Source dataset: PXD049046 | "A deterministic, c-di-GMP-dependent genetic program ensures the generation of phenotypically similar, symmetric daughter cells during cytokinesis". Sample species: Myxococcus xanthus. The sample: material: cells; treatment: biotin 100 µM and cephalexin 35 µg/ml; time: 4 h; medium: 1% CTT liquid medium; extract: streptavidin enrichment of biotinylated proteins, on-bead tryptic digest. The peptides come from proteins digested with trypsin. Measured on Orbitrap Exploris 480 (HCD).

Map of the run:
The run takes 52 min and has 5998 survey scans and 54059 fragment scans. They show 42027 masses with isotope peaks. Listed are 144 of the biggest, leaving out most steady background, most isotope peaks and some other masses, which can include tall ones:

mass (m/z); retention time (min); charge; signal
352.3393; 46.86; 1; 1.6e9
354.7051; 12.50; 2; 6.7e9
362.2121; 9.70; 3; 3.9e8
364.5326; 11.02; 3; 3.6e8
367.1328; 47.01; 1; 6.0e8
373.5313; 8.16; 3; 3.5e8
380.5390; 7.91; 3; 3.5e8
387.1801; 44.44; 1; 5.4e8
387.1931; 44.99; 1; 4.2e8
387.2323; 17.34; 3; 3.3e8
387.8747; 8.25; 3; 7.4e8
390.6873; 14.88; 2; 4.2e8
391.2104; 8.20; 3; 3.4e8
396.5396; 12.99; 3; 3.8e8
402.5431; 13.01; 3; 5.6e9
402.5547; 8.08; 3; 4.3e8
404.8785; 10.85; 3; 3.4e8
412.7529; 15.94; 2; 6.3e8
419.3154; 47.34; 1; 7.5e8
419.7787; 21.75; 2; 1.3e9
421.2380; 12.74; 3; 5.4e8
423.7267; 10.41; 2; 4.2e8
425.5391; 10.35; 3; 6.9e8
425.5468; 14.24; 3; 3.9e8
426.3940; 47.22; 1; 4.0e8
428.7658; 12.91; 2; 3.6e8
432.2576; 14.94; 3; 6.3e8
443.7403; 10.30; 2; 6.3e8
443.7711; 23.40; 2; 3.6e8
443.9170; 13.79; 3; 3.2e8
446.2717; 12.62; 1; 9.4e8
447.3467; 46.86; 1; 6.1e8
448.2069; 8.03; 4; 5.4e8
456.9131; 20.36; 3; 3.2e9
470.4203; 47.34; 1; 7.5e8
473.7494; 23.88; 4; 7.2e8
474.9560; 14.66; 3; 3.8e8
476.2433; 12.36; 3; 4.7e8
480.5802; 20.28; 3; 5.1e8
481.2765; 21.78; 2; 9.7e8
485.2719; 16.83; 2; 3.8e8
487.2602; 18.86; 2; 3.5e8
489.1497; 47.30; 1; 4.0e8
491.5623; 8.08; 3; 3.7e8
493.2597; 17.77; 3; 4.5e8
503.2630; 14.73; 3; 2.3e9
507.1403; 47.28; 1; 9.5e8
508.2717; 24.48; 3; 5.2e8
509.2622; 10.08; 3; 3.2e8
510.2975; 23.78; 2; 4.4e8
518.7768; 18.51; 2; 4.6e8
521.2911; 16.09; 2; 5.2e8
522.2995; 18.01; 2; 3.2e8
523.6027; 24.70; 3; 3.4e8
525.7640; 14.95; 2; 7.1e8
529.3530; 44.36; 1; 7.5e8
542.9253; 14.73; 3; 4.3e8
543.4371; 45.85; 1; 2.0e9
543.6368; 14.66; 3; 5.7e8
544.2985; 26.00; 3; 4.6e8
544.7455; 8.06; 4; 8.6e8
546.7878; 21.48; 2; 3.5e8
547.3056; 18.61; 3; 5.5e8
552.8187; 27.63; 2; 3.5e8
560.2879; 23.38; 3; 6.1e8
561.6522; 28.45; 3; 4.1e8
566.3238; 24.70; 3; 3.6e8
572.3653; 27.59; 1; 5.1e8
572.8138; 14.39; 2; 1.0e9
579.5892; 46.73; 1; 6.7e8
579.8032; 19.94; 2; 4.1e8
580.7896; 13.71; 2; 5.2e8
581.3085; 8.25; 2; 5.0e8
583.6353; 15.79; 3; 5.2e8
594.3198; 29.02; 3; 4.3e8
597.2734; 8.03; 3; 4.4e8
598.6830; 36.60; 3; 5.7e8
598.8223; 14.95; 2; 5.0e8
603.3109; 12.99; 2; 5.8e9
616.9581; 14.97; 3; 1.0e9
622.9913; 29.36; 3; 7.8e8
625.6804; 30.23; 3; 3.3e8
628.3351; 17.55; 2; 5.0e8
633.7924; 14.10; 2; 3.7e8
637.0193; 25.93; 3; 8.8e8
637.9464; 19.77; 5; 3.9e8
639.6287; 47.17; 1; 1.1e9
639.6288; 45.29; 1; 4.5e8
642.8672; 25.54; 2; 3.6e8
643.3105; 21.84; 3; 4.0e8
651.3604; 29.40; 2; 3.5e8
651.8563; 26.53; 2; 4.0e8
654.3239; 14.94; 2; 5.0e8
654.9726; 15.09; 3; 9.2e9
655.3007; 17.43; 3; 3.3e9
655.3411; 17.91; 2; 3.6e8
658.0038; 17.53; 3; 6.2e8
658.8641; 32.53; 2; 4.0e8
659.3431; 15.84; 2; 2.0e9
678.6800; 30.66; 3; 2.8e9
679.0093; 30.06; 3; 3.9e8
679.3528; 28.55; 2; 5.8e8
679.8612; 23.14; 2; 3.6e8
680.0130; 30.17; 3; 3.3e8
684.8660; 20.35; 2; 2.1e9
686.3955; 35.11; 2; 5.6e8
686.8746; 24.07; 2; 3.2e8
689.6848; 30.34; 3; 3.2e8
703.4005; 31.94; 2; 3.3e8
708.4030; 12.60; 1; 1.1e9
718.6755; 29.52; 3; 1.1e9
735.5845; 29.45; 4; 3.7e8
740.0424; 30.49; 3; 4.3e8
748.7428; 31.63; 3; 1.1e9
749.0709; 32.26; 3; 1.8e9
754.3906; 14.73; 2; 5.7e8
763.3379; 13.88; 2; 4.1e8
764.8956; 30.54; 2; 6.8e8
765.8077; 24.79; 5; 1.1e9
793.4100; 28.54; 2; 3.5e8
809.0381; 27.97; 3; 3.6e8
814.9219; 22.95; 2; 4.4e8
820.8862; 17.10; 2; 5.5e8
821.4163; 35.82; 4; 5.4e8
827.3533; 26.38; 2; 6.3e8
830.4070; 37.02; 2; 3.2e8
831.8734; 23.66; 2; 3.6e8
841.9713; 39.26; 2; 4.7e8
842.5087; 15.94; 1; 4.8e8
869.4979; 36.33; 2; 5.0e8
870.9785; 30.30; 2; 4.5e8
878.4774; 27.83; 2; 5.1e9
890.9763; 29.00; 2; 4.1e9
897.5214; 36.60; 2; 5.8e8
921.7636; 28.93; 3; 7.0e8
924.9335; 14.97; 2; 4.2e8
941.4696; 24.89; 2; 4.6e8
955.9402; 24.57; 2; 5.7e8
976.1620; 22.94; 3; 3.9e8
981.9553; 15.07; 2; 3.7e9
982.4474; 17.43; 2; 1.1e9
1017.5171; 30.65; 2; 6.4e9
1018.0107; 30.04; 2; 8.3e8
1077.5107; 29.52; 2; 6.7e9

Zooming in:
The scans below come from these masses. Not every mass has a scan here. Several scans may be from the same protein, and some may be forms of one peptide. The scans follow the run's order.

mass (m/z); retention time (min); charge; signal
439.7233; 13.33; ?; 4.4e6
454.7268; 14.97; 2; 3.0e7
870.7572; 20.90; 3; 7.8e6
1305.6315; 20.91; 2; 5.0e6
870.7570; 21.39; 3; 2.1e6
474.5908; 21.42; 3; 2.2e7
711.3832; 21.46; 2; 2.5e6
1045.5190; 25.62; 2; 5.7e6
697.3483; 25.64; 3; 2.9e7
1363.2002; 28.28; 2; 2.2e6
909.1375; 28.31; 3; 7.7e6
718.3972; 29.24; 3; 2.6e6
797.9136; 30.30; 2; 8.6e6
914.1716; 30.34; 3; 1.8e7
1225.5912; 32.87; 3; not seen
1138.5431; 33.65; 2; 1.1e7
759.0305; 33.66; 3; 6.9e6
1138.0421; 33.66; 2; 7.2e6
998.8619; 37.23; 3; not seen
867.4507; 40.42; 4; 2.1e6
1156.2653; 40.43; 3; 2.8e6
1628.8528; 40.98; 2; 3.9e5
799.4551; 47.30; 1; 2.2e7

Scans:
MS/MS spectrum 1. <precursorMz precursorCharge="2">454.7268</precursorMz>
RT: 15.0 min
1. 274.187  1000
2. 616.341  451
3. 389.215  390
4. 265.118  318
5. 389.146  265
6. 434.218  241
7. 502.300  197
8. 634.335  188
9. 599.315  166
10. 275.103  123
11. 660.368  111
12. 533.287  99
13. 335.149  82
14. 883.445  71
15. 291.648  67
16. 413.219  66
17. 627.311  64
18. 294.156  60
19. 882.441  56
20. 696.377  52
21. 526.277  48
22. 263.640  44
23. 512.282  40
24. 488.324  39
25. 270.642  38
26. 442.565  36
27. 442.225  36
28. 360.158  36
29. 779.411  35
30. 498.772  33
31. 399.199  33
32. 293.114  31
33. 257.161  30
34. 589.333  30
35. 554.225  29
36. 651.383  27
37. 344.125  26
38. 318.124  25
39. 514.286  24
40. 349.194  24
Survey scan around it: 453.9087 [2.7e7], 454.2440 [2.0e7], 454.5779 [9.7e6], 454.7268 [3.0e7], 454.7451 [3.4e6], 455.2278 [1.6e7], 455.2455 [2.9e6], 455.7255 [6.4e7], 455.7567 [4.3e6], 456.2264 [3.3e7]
Suggested sequence: EYNLDVR (0.70); or EYNIDVR (0.30)
The sequence fits with Ile and with Leu.
Peaks accounted for (first sequence): 257.161 -> y_2-NH3; 265.118 -> a_2; 274.187 -> y_2; 275.103 -> b_2-H2O; 293.114 -> b_2; 389.146 -> b_3-H2O; 389.215 -> y_3; 502.300 -> y_4; 599.315 -> y_5-NH3; 616.341 -> y_5; 779.411 -> y_6

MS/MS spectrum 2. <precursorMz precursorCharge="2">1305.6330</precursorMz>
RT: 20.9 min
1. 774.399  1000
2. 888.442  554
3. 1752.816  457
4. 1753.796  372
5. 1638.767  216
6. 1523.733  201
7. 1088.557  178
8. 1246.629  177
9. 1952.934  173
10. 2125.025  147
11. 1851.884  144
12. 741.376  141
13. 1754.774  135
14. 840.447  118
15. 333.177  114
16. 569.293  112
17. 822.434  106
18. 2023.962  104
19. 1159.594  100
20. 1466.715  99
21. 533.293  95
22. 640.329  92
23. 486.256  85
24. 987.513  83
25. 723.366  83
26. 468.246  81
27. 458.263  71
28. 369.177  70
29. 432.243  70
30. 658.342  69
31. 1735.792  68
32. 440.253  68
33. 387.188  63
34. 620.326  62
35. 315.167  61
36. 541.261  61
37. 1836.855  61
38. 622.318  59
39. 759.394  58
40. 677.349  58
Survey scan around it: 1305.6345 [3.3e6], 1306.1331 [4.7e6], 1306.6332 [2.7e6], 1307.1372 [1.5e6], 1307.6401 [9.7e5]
Suggested sequence: ESLGVTATVNN[Deamidated]GGYSATVNPGSTVEGK (0.98)
Peaks accounted for: 315.167 -> y_3-H2O; 333.177 -> y_3; 369.177 -> b_4-H2O; 387.188 -> b_4; 432.243 -> y_4; 458.263 -> a_5; 468.246 -> b_5-H2O; 486.256 -> b_5; 533.293 -> y_5; 569.293 -> b_6-H2O; 620.326 -> y_6; 640.329 -> b_7-H2O; 658.342 -> b_7; 677.349 -> y_7; 741.376 -> b_8-H2O; 759.394 -> b_8; 774.399 -> y_8; 840.447 -> b_9-H2O; 888.442 -> y_9; 987.513 -> y_10; 1088.557 -> y_11; 1159.594 -> y_12; 1246.629 -> y_13; 1466.715 -> y_15; 1523.733 -> y_16; 1638.767 -> y_17; 1735.792 -> y_18-NH3; 1752.816 -> y_18; 1836.855 -> b_19; 1851.884 -> y_19; 1952.934 -> y_20; 2023.962 -> y_21; 2125.025 -> y_22

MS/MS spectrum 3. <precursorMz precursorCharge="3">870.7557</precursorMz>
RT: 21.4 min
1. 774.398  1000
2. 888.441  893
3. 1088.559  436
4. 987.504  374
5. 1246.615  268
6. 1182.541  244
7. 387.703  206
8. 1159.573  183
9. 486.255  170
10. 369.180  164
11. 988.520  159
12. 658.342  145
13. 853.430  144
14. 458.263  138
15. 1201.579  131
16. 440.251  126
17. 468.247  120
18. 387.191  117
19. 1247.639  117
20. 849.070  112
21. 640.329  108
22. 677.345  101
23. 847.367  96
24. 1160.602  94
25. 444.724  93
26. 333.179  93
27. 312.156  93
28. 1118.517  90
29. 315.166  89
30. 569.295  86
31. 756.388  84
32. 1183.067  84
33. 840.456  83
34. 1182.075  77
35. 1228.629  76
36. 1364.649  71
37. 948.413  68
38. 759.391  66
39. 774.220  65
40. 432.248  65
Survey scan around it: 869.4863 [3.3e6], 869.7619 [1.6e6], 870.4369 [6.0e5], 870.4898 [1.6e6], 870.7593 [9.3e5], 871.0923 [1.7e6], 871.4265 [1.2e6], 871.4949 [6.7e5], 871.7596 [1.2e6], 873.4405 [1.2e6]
The same neutral mass as scan 2, in a different charge state. The peaks in common include that scan's y_4, y_7, y_8, y_9, y_10, y_11, y_12 and y_13.
Suggested sequence: ESLGVTATVNN[Deamidated]GGYSATVNPGSTVEGK (0.80); or ESLGVTATVN[Deamidated]NGGYSATVNPGSTVEGK (0.15)
The peaks do not settle the modification site.
Peaks accounted for (first sequence): 312.156 -> b_3-H2O; 315.166 -> y_3-H2O; 333.179 -> y_3; 369.180 -> b_4-H2O; 387.191 -> b_4; 387.703 -> y_8 2+; 432.248 -> y_4; 444.724 -> y_9 2+; 458.263 -> a_5; 468.247 -> b_5-H2O; 486.255 -> b_5; 569.295 -> b_6-H2O; 640.329 -> b_7-H2O; 658.342 -> b_7; 677.345 -> y_7; 756.388 -> y_8-H2O; 759.391 -> b_8; 774.398 -> y_8; 840.456 -> b_9-H2O; 888.441 -> y_9; 987.504 -> y_10; 1088.559 -> y_11; 1159.573 -> y_12; 1201.579 -> b_13; 1228.629 -> y_13-H2O; 1246.615 -> y_13; 1364.649 -> b_14

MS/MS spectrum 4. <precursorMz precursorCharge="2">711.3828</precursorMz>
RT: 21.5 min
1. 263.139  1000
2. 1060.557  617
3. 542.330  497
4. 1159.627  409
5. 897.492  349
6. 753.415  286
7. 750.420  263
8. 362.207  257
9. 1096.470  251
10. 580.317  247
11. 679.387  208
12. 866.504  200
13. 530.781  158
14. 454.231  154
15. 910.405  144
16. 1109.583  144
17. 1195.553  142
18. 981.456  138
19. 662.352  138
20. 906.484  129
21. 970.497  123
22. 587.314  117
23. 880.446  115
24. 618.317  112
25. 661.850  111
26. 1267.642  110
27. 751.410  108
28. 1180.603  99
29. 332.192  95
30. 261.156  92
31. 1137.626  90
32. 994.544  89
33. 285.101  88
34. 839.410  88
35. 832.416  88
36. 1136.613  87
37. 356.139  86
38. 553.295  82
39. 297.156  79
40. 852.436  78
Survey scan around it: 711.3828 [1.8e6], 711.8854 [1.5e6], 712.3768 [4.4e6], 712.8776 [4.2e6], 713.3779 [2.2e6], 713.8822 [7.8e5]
Suggested sequence: VYVYFAHPIANK (0.99)
Peaks accounted for: 261.156 -> y_2; 263.139 -> b_2; 332.192 -> y_3; 362.207 -> b_3; 530.781 -> y_9 2+; 542.330 -> y_5; 580.317 -> y_10 2+; 661.850 -> y_11 2+; 662.352 -> y_11 2+ isotope; 679.387 -> y_6; 750.420 -> y_7; 897.492 -> y_8; 1060.557 -> y_9; 1159.627 -> y_10
Looks chimeric with: GVSADQISIVSYGK/2 at m/z 712.38, with 454.231 -> y_4; 553.295 -> y_5; 753.415 -> y_7; 866.504 -> y_8; 1109.583 -> y_10

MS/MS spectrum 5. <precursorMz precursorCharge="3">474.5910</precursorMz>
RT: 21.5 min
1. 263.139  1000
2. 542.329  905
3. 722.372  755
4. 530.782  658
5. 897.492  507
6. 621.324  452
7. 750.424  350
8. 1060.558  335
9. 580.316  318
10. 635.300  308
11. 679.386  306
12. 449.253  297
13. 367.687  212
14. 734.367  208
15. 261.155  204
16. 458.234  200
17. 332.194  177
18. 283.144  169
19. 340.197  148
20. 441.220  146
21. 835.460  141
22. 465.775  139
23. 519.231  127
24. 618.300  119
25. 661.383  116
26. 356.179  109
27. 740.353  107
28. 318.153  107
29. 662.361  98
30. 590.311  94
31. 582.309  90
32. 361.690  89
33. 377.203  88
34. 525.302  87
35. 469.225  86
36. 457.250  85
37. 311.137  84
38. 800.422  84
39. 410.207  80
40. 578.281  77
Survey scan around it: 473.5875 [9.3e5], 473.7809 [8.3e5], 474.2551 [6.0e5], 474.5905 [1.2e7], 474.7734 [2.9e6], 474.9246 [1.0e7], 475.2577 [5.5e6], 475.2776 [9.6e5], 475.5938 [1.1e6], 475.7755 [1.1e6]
The same neutral mass as scan 4, at another charge and at about the same time. Recurring here: that scan's y_3, y_5, y_6, y_7, y_8, y_9, y_9 2+ and y_10 2+.
Suggested sequence: VYVYFAHPIANK (0.99)
Peaks accounted for: 261.155 -> y_2; 263.139 -> b_2; 283.144 -> int(YF-CO); 311.137 -> int(YF); 332.194 -> y_3; 340.197 -> y_6 2+; 410.207 -> int(VYF); 449.253 -> y_8 2+; 519.231 -> int(YFAH); 525.302 -> y_5-NH3; 530.782 -> y_9 2+; 542.329 -> y_5; 580.316 -> y_10 2+; 662.361 -> y_6-NH3; 679.386 -> y_6; 750.424 -> y_7; 897.492 -> y_8; 1060.558 -> y_9
Looks chimeric with: LLTPFTEK/2 at m/z 474.77, with 377.203 -> y_3; 621.324 -> y_5; 722.372 -> y_6; 835.460 -> y_7

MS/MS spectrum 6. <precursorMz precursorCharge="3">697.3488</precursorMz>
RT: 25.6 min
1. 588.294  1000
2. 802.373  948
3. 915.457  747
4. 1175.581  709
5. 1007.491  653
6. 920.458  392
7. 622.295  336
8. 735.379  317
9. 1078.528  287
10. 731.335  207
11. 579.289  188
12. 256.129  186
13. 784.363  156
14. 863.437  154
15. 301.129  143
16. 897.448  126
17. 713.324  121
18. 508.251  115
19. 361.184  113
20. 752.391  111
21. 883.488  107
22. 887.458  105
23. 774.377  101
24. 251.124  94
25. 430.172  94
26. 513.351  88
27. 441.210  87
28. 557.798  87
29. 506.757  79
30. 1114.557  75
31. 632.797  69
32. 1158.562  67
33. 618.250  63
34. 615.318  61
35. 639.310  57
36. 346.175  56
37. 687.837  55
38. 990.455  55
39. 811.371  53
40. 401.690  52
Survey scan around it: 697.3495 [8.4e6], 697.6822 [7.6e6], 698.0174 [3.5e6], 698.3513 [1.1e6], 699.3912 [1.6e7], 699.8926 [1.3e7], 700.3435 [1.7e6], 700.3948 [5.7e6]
Suggested sequence: YHETSLALPASGQLNFGER (0.99)
Peaks accounted for: 256.129 -> int(PAS); 301.129 -> b_2; 361.184 -> y_3; 401.690 -> b_7 2+; 430.172 -> b_3; 441.210 -> int(PASGQ); 506.757 -> b_9 2+; 508.251 -> y_4; 579.289 -> y_11-H2O 2+; 588.294 -> y_11 2+; 618.250 -> b_5; 622.295 -> y_5; 713.324 -> b_6-H2O; 731.335 -> b_6; 735.379 -> y_6; 774.377 -> a_7; 784.363 -> b_7-H2O; 802.373 -> b_7; 863.437 -> y_7; 887.458 -> a_8; 897.448 -> b_8-H2O; 915.457 -> b_8; 920.458 -> y_8; 990.455 -> y_9-NH3; 1007.491 -> y_9; 1078.528 -> y_10; 1158.562 -> y_11-NH3; 1175.581 -> y_11

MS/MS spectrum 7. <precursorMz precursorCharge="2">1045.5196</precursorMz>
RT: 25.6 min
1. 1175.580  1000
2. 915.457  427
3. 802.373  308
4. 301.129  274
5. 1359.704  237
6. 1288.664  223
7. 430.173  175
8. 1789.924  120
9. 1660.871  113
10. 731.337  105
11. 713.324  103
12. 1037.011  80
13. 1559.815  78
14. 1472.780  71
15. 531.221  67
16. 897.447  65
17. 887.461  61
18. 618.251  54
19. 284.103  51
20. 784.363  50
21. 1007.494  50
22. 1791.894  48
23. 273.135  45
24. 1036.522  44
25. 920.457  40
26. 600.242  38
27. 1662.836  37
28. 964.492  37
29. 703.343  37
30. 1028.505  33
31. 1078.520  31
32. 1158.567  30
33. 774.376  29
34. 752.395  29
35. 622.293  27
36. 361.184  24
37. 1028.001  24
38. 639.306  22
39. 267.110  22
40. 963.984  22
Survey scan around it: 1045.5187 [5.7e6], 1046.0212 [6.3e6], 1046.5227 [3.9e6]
Same neutral mass as scan 6, at another charge and at about the same time. Recurring here: scan 6's b_7, b_8, y_3, y_5, y_8, y_9, y_10 and y_11.
Suggested sequence: YHETSLALPASGQLNFGER (0.99)
Peaks accounted for: 267.110 -> int(HE); 273.135 -> a_2; 301.129 -> b_2; 361.184 -> y_3; 430.173 -> b_3; 531.221 -> b_4; 600.242 -> b_5-H2O; 618.251 -> b_5; 622.293 -> y_5; 703.343 -> a_6; 713.324 -> b_6-H2O; 731.337 -> b_6; 774.376 -> a_7; 784.363 -> b_7-H2O; 802.373 -> b_7; 887.461 -> a_8; 897.447 -> b_8-H2O; 915.457 -> b_8; 920.457 -> y_8; 963.984 -> y_18 2+; 964.492 -> y_18 2+ isotope; 1007.494 -> y_9; 1036.522 -> p-H2O 2+; 1037.011 -> p-NH3 2+; 1078.520 -> y_10; 1158.567 -> y_11-NH3; 1175.580 -> y_11; 1288.664 -> y_12; 1359.704 -> y_13; 1472.780 -> y_14; 1559.815 -> y_15; 1660.871 -> y_16; 1789.924 -> y_17

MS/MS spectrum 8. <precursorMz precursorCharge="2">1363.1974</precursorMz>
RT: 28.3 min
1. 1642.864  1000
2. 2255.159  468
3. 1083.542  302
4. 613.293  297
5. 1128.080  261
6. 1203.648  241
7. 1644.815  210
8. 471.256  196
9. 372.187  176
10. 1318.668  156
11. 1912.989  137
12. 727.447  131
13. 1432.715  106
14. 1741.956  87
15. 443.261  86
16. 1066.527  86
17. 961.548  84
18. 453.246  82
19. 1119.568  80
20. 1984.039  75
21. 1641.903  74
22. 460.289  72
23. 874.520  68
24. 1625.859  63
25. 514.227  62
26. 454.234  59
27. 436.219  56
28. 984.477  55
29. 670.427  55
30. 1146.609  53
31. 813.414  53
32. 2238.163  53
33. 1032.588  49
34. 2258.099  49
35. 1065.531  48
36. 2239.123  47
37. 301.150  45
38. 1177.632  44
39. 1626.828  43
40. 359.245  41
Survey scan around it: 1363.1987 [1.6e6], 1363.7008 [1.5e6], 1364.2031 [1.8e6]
Suggested sequence: ATAQVPSSAGNVPINN[Deamidated]GNASFGPITLAR (0.98)
Peaks accounted for: 301.150 -> int(TAQ); 359.245 -> y_3; 372.187 -> b_4; 443.261 -> y_4-NH3; 453.246 -> b_5-H2O; 454.234 -> b_5-NH3; 460.289 -> y_4; 471.256 -> b_5; 514.227 -> int(PSSAGN); 670.427 -> y_6; 727.447 -> y_7; 813.414 -> b_9; 874.520 -> y_8; 961.548 -> y_9; 984.477 -> b_11; 1032.588 -> y_10; 1065.531 -> b_12-H2O; 1066.527 -> b_12-NH3; 1083.542 -> b_12; 1119.568 -> y_23-NH3 2+; 1128.080 -> y_23 2+; 1146.609 -> y_11; 1203.648 -> y_12; 1318.668 -> y_13; 1432.715 -> y_14; 1625.859 -> y_16-NH3; 1642.864 -> y_16; 1741.956 -> y_17; 1912.989 -> y_19; 1984.039 -> y_20; 2255.159 -> y_23

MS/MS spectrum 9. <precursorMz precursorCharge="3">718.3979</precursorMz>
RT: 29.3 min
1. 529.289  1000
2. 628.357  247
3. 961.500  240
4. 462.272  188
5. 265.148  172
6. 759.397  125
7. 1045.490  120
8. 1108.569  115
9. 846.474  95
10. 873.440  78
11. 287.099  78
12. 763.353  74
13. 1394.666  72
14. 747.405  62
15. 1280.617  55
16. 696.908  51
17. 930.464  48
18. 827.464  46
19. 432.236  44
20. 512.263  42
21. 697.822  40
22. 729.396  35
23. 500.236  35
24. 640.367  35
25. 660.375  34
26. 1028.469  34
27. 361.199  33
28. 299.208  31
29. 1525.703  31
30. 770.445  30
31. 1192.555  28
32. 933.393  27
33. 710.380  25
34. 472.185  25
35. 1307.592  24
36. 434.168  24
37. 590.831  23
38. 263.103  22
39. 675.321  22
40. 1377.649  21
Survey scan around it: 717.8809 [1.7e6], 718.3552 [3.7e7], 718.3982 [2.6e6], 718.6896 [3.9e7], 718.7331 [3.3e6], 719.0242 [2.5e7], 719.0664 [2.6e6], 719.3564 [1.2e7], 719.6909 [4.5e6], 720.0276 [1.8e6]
Suggested sequence: LDGTLNFLVVTPQGRPAAGAR (0.90)
Peaks accounted for: 590.831 -> y_12 2+; 640.367 -> y_13 2+; 696.908 -> y_14 2+; 770.445 -> y_15 2+; 827.464 -> y_16 2+
Looks chimeric with: KGIYPTSVDFNGNMVPAWR/3 at m/z 718.03, with 299.208 -> b_3; 361.199 -> y_2; 432.236 -> y_3; 462.272 -> b_4; 529.289 -> y_4; 628.357 -> y_5; 660.375 -> b_6; 747.405 -> b_7; 759.397 -> y_6; 846.474 -> b_8; 873.440 -> y_7; 930.464 -> y_8; 961.500 -> b_9; 1108.569 -> b_10

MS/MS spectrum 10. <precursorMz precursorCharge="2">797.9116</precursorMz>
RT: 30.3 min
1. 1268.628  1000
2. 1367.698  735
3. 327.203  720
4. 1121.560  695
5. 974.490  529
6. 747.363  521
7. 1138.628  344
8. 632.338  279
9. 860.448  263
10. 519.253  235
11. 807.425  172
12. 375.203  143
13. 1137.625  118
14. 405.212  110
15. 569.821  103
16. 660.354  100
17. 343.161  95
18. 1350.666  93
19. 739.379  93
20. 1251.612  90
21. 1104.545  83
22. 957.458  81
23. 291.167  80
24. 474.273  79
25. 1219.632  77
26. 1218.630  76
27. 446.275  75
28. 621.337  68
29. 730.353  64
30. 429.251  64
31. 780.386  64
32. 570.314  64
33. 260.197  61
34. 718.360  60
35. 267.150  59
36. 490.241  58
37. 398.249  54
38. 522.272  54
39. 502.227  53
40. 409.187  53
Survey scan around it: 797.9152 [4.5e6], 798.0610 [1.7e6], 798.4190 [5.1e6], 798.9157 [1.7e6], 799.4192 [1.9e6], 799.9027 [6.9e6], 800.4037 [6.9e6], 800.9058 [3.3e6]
Suggested sequence: VQVFFNIDLNNSGK (0.99)
Peaks accounted for: 291.167 -> y_3; 327.203 -> b_3; 343.161 -> int(NID); 375.203 -> int(QVF); 405.212 -> y_4; 409.187 -> int(FFN); 446.275 -> a_4; 474.273 -> b_4; 502.227 -> y_5-NH3; 519.253 -> y_5; 522.272 -> int(QVFF); 621.337 -> b_5; 632.338 -> y_6; 718.360 -> b_6-NH3; 739.379 -> y_13-H2O 2+; 747.363 -> y_7; 860.448 -> y_8; 957.458 -> y_9-NH3; 974.490 -> y_9; 1121.560 -> y_10; 1251.612 -> y_11-NH3; 1268.628 -> y_11; 1350.666 -> y_12-NH3; 1367.698 -> y_12

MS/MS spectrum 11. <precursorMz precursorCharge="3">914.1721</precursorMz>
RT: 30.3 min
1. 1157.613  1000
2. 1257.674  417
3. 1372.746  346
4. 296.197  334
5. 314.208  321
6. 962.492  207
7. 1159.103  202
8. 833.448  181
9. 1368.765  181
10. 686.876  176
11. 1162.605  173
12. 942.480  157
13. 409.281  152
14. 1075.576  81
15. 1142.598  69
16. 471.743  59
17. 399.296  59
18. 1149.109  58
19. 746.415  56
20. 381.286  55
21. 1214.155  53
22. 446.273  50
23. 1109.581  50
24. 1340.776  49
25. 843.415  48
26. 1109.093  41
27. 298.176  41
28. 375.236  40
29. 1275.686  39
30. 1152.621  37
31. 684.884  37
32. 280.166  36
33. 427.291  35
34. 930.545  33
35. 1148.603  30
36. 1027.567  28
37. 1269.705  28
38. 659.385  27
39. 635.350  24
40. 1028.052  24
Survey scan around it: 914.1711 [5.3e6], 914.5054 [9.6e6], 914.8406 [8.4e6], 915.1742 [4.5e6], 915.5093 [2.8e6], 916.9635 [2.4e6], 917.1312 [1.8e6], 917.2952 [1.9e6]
Suggested sequence: LISLPYSRPQNVPLSIESSNVASLR (0.99)
Peaks accounted for: 280.166 -> int(SLP-H2O); 296.197 -> b_3-H2O; 298.176 -> int(SLP); 314.208 -> b_3; 375.236 -> y_3; 399.296 -> a_4; 409.281 -> b_4-H2O; 427.291 -> b_4; 446.273 -> y_4; 635.350 -> b_11 2+; 659.385 -> y_6; 684.884 -> b_12 2+; 686.876 -> y_13 2+; 746.415 -> y_7; 833.448 -> y_8; 930.545 -> b_8; 962.492 -> y_9; 1075.576 -> y_10; 1109.093 -> y_20 2+; 1148.603 -> y_21-H2O 2+; 1149.109 -> y_21-NH3 2+; 1157.613 -> y_21 2+; 1162.605 -> y_11; 1214.155 -> y_22 2+; 1257.674 -> y_23 2+; 1269.705 -> b_11; 1275.686 -> y_12; 1340.776 -> a_12; 1368.765 -> b_12; 1372.746 -> y_13

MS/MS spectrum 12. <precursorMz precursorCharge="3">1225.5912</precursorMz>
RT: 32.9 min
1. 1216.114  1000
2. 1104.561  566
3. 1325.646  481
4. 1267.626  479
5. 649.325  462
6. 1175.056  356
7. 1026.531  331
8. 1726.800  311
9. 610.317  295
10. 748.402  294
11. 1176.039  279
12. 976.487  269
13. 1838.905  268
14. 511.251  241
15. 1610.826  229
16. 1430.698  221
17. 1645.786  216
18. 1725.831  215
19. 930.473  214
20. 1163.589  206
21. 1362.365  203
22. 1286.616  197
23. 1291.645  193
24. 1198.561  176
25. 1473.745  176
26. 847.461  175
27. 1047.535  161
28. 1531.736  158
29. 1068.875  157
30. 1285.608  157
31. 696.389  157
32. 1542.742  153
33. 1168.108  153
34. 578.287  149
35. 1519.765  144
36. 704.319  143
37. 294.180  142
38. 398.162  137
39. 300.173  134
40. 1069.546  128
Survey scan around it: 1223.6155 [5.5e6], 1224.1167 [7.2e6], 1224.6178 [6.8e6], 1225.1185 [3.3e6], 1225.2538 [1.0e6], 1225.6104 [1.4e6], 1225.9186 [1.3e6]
Suggested sequence: LWVSPIDAN[Deamidated]GDGVPETGGYVNTYYGAEVVANSTTR isolated at M+1 (0.55); or LWVSPIDANGDGVPETGGYVNTYYGAEVVANSTTR isolated at M+2 (0.35)
The extra dalton could be deamidation or an isotope peak.
Peaks accounted for (first sequence): 300.173 -> b_2; 578.287 -> y_5; 649.325 -> y_6; 748.402 -> y_7; 847.461 -> y_8; 976.487 -> y_9; 1047.535 -> y_10; 1104.561 -> y_11; 1175.056 -> y_22 2+; 1267.626 -> y_12; 1325.646 -> b_13; 1430.698 -> y_13; 1531.736 -> y_14; 1645.786 -> y_15

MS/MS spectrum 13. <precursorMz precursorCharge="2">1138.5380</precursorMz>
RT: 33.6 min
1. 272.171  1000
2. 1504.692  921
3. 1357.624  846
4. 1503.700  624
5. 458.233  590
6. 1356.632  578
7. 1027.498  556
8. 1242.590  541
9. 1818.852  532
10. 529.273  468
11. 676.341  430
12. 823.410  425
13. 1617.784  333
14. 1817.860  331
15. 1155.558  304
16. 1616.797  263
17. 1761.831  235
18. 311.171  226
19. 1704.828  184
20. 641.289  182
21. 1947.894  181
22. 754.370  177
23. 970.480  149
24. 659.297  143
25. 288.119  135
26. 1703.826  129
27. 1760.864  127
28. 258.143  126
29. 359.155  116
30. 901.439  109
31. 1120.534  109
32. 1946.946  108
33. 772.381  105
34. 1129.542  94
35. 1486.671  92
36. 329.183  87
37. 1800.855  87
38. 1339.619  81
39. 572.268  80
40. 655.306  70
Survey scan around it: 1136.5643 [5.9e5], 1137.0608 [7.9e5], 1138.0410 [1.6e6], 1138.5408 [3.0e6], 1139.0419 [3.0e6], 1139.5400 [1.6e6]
Suggested sequence: AVSAEGGSLFN[Deamidated]SQGFFFAGEPR (0.55); or AVSAEGGSLFNSQGFFFAGEPR isolated at M+1 (0.40)
The extra dalton could be deamidation or an isotope peak.
Peaks accounted for (first sequence): 258.143 -> b_3; 272.171 -> y_2; 288.119 -> int(SAE); 311.171 -> b_4-H2O; 329.183 -> b_4; 458.233 -> b_5; 529.273 -> y_5; 572.268 -> b_7; 641.289 -> b_8-H2O; 659.297 -> b_8; 676.341 -> y_6; 754.370 -> b_9-H2O; 772.381 -> b_9; 823.410 -> y_7; 901.439 -> b_10-H2O; 970.480 -> y_8; 1027.498 -> y_9; 1129.542 -> p-H2O 2+; 1155.558 -> y_10; 1242.590 -> y_11; 1339.619 -> y_12-H2O; 1357.624 -> y_12; 1486.671 -> y_13-H2O; 1504.692 -> y_13; 1617.784 -> y_14; 1704.828 -> y_15; 1761.831 -> y_16; 1800.855 -> b_18-H2O; 1818.852 -> b_18; 1947.894 -> y_18

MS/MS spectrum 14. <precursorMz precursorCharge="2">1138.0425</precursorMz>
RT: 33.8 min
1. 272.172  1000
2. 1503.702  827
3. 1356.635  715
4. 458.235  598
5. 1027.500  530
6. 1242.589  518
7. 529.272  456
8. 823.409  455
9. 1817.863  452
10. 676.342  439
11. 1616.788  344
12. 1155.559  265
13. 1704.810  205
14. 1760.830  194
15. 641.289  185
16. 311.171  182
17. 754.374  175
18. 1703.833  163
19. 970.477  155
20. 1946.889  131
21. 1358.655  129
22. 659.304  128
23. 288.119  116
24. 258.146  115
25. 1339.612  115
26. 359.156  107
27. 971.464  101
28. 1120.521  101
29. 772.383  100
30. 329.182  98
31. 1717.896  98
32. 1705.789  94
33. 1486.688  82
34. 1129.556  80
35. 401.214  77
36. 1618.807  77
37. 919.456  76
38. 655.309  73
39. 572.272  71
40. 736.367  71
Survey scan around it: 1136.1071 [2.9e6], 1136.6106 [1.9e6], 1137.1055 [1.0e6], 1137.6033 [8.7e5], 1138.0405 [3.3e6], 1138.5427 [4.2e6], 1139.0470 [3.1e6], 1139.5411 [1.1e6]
Suggested sequence: AVSAEGGSLFNSQGFFFAGEPR (0.99)
Peaks accounted for: 258.146 -> b_3; 272.172 -> y_2; 288.119 -> int(SAE); 311.171 -> b_4-H2O; 329.182 -> b_4; 401.214 -> y_3; 458.235 -> y_4; 529.272 -> y_5; 572.272 -> b_7; 641.289 -> b_8-H2O; 659.304 -> b_8; 676.342 -> y_6; 754.374 -> b_9-H2O; 772.383 -> b_9; 823.409 -> y_7; 919.456 -> b_10; 970.477 -> y_8; 1027.500 -> y_9; 1120.521 -> b_12; 1155.559 -> y_10; 1242.589 -> y_11; 1339.612 -> y_12-NH3; 1356.635 -> y_12; 1486.688 -> y_13-NH3; 1503.702 -> y_13; 1616.788 -> y_14; 1703.833 -> y_15; 1760.830 -> y_16; 1817.863 -> b_18; 1946.889 -> y_18

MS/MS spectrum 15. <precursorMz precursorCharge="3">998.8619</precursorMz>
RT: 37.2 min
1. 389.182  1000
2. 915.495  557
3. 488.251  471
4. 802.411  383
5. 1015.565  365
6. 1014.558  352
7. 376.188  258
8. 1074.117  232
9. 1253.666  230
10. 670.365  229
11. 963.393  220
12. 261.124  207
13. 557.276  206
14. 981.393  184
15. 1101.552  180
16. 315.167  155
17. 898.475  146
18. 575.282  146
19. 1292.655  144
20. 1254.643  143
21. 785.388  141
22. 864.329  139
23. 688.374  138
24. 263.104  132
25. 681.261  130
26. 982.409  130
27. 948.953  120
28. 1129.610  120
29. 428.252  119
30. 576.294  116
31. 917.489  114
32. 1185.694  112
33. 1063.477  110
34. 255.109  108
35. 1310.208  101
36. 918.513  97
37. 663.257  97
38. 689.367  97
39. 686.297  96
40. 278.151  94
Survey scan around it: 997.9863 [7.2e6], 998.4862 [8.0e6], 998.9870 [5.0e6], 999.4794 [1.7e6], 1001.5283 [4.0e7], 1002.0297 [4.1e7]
Suggested sequence: FDLIDDEPTLPLHTTTPAETAVFPIIK (0.60); or none of these (0.40)
Peaks accounted for: 263.104 -> b_2; 376.188 -> b_3; 1074.117 -> y_20 2+; 1185.694 -> y_11; 1253.666 -> y_23 2+; 1310.208 -> y_24 2+

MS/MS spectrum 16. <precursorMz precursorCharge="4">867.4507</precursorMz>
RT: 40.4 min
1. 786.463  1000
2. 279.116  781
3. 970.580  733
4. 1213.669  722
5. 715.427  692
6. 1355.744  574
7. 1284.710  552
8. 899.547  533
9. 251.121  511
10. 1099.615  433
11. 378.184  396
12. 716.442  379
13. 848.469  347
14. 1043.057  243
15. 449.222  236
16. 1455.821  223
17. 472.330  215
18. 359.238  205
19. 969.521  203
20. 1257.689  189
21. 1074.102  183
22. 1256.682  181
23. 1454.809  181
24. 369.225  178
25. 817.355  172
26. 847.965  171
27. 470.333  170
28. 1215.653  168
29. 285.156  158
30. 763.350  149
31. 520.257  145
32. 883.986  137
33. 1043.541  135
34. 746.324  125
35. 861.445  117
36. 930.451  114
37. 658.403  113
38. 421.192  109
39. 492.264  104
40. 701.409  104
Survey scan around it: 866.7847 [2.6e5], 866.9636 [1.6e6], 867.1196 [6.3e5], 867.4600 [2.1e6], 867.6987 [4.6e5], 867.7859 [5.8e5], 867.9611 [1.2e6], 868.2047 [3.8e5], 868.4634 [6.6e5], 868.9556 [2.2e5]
Suggested sequence: GNLMGFDLIDDEPTLPLHTTTPAETAVFPIIK (0.60); or none of these (0.40)
Peaks accounted for: 285.156 -> b_3; 470.333 -> y_4; 1074.102 -> y_20 2+
Looks chimeric with: FMVAANEAIAGWLLAR/2 at m/z 866.96, with 279.116 -> b_2; 359.238 -> y_3; 378.184 -> b_3; 449.222 -> b_4; 520.257 -> b_5; 658.403 -> y_5; 715.427 -> y_6; 786.463 -> y_7; 899.547 -> y_8; 970.580 -> y_9; 1213.669 -> y_11; 1284.710 -> y_12; 1355.744 -> y_13; 1454.809 -> y_14

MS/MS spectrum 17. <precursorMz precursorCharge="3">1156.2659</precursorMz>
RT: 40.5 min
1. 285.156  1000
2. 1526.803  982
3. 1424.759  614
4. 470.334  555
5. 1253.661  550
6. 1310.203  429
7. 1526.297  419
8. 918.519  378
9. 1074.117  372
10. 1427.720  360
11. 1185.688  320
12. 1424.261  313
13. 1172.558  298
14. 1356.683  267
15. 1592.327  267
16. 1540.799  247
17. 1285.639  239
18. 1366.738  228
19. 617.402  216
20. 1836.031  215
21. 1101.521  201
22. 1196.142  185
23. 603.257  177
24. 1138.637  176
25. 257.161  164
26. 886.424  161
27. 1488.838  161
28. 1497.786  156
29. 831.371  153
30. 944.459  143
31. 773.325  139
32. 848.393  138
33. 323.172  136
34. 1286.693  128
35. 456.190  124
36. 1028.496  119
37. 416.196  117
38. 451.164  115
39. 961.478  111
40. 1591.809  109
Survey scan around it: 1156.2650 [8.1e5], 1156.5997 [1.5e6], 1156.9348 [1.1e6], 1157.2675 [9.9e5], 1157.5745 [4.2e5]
Suggested sequence: GNLMGFDLIDDEPTLPLHTTTPAETAVFPIIK (0.90)
Peaks accounted for: 257.161 -> a_3; 285.156 -> b_3; 416.196 -> b_4; 451.164 -> int(MGFD); 456.190 -> b_5-NH3; 470.334 -> y_4; 603.257 -> b_6-NH3; 617.402 -> y_5; 831.371 -> b_8-NH3; 848.393 -> b_8; 918.519 -> y_17 2+; 944.459 -> b_9-NH3; 961.478 -> b_9; 1074.117 -> y_20 2+; 1138.637 -> y_21 2+; 1185.688 -> y_11; 1196.142 -> y_22 2+; 1253.661 -> y_23 2+; 1310.203 -> y_24 2+; 1366.738 -> y_25 2+; 1424.261 -> y_26 2+; 1424.759 -> y_26 2+ isotope; 1488.838 -> y_14; 1497.786 -> y_27 2+; 1526.297 -> y_28 2+; 1526.803 -> y_28 2+ isotope; 1591.809 -> y_29 2+; 1836.031 -> y_17
Looks chimeric with: GLSGDDEVIAALASQFTQAEYK/2 at m/z 1157.06, with 1028.496 -> b_11; 1101.521 -> y_9; 1172.558 -> y_10; 1285.639 -> y_11; 1356.683 -> y_12; 1427.720 -> y_13; 1540.799 -> y_14

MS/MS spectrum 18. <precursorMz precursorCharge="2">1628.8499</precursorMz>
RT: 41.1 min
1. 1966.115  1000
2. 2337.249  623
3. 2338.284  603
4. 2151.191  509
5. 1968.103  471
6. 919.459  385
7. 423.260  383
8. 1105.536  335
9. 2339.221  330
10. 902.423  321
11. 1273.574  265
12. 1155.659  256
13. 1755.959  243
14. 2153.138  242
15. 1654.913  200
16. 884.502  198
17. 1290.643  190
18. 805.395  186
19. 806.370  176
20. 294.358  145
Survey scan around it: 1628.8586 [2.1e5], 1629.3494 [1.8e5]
Suggested sequence: GAIGTYENIWGQPLTSDIAITGIGVHPAPPLP isolated at M+1 (0.75); or GAIGTYENIWGQ[Deamidated]PLTSDIAITGIGVHPAPPLP (0.10)
The extra dalton could be deamidation or an isotope peak.
Peaks accounted for (first sequence): 423.260 -> y_4; 806.370 -> b_8; 884.502 -> y_9; 902.423 -> b_9-NH3; 919.459 -> b_9; 1105.536 -> b_10; 1155.659 -> y_12; 1273.574 -> b_12-NH3; 1654.913 -> y_17; 1755.959 -> y_18; 1966.115 -> y_20; 2151.191 -> y_22; 2337.249 -> y_23

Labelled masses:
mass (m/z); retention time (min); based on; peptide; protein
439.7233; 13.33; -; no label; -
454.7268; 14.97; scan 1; EYNLDVR (I or L uncertain); Lipoprotein (Q1DEY2)
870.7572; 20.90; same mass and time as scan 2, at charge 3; ESLGVTATVNN[Deamidated]GGYSATVNPGSTVEGK; Lipoprotein (Q1DEY2)
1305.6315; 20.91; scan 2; ESLGVTATVNN[Deamidated]GGYSATVNPGSTVEGK; Lipoprotein (Q1DEY2)
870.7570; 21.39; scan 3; ESLGVTATVNN[Deamidated]GGYSATVNPGSTVEGK (site uncertain); Lipoprotein (Q1DEY2)
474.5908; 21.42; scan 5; VYVYFAHPIANK; Lipoprotein (Q1DEY2)
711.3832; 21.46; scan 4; VYVYFAHPIANK; Lipoprotein (Q1DEY2)
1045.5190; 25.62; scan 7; YHETSLALPASGQLNFGER; Lipoprotein (Q1DEY2)
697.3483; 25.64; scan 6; YHETSLALPASGQLNFGER; Lipoprotein (Q1DEY2)
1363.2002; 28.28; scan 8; ATAQVPSSAGNVPINN[Deamidated]GNASFGPITLAR; Lipoprotein (Q1DEY2)
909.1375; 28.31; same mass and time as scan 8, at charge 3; ATAQVPSSAGNVPINN[Deamidated]GNASFGPITLAR; Lipoprotein (Q1DEY2)
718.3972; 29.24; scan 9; LDGTLNFLVVTPQGRPAAGAR; Lipoprotein (Q1DEY2)
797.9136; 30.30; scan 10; VQVFFNIDLNNSGK; Lipoprotein (Q1DEY2)
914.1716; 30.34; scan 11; LISLPYSRPQNVPLSIESSNVASLR; Lipoprotein (Q1DEY2)
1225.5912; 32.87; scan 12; LWVSPIDAN[Deamidated]GDGVPETGGYVNTYYGAEVVANSTTR isolated at M+1 (uncertain); Lipoprotein (Q1DEY2)
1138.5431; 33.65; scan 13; AVSAEGGSLFN[Deamidated]SQGFFFAGEPR (uncertain); Lipoprotein (Q1DEY2)
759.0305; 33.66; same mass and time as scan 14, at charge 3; AVSAEGGSLFNSQGFFFAGEPR; Lipoprotein (Q1DEY2)
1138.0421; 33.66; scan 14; AVSAEGGSLFNSQGFFFAGEPR; Lipoprotein (Q1DEY2)
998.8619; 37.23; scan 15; FDLIDDEPTLPLHTTTPAETAVFPIIK (uncertain); Lipoprotein (Q1DEY2), if the peptide is right
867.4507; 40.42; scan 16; GNLMGFDLIDDEPTLPLHTTTPAETAVFPIIK (uncertain); Lipoprotein (Q1DEY2), if the peptide is right
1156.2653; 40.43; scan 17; GNLMGFDLIDDEPTLPLHTTTPAETAVFPIIK; Lipoprotein (Q1DEY2)
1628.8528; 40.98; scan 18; GAIGTYENIWGQPLTSDIAITGIGVHPAPPLP isolated at M+1 (uncertain); Lipoprotein (Q1DEY2)
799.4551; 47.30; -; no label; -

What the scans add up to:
- Scans 1, 2, 3, 4, 5, 6, 7, 8, 9, 10, 11, 12, 13, 14, 17 and 18: 12 peptides of Lipoprotein (MXAN_0522, Q1DEY2). These scans cover residues 115-163, 222-281, 324-379, 392-422, 429-442, 451-482 and 517-548 of its 548 residues. Scans 15 and 16 may belong here too.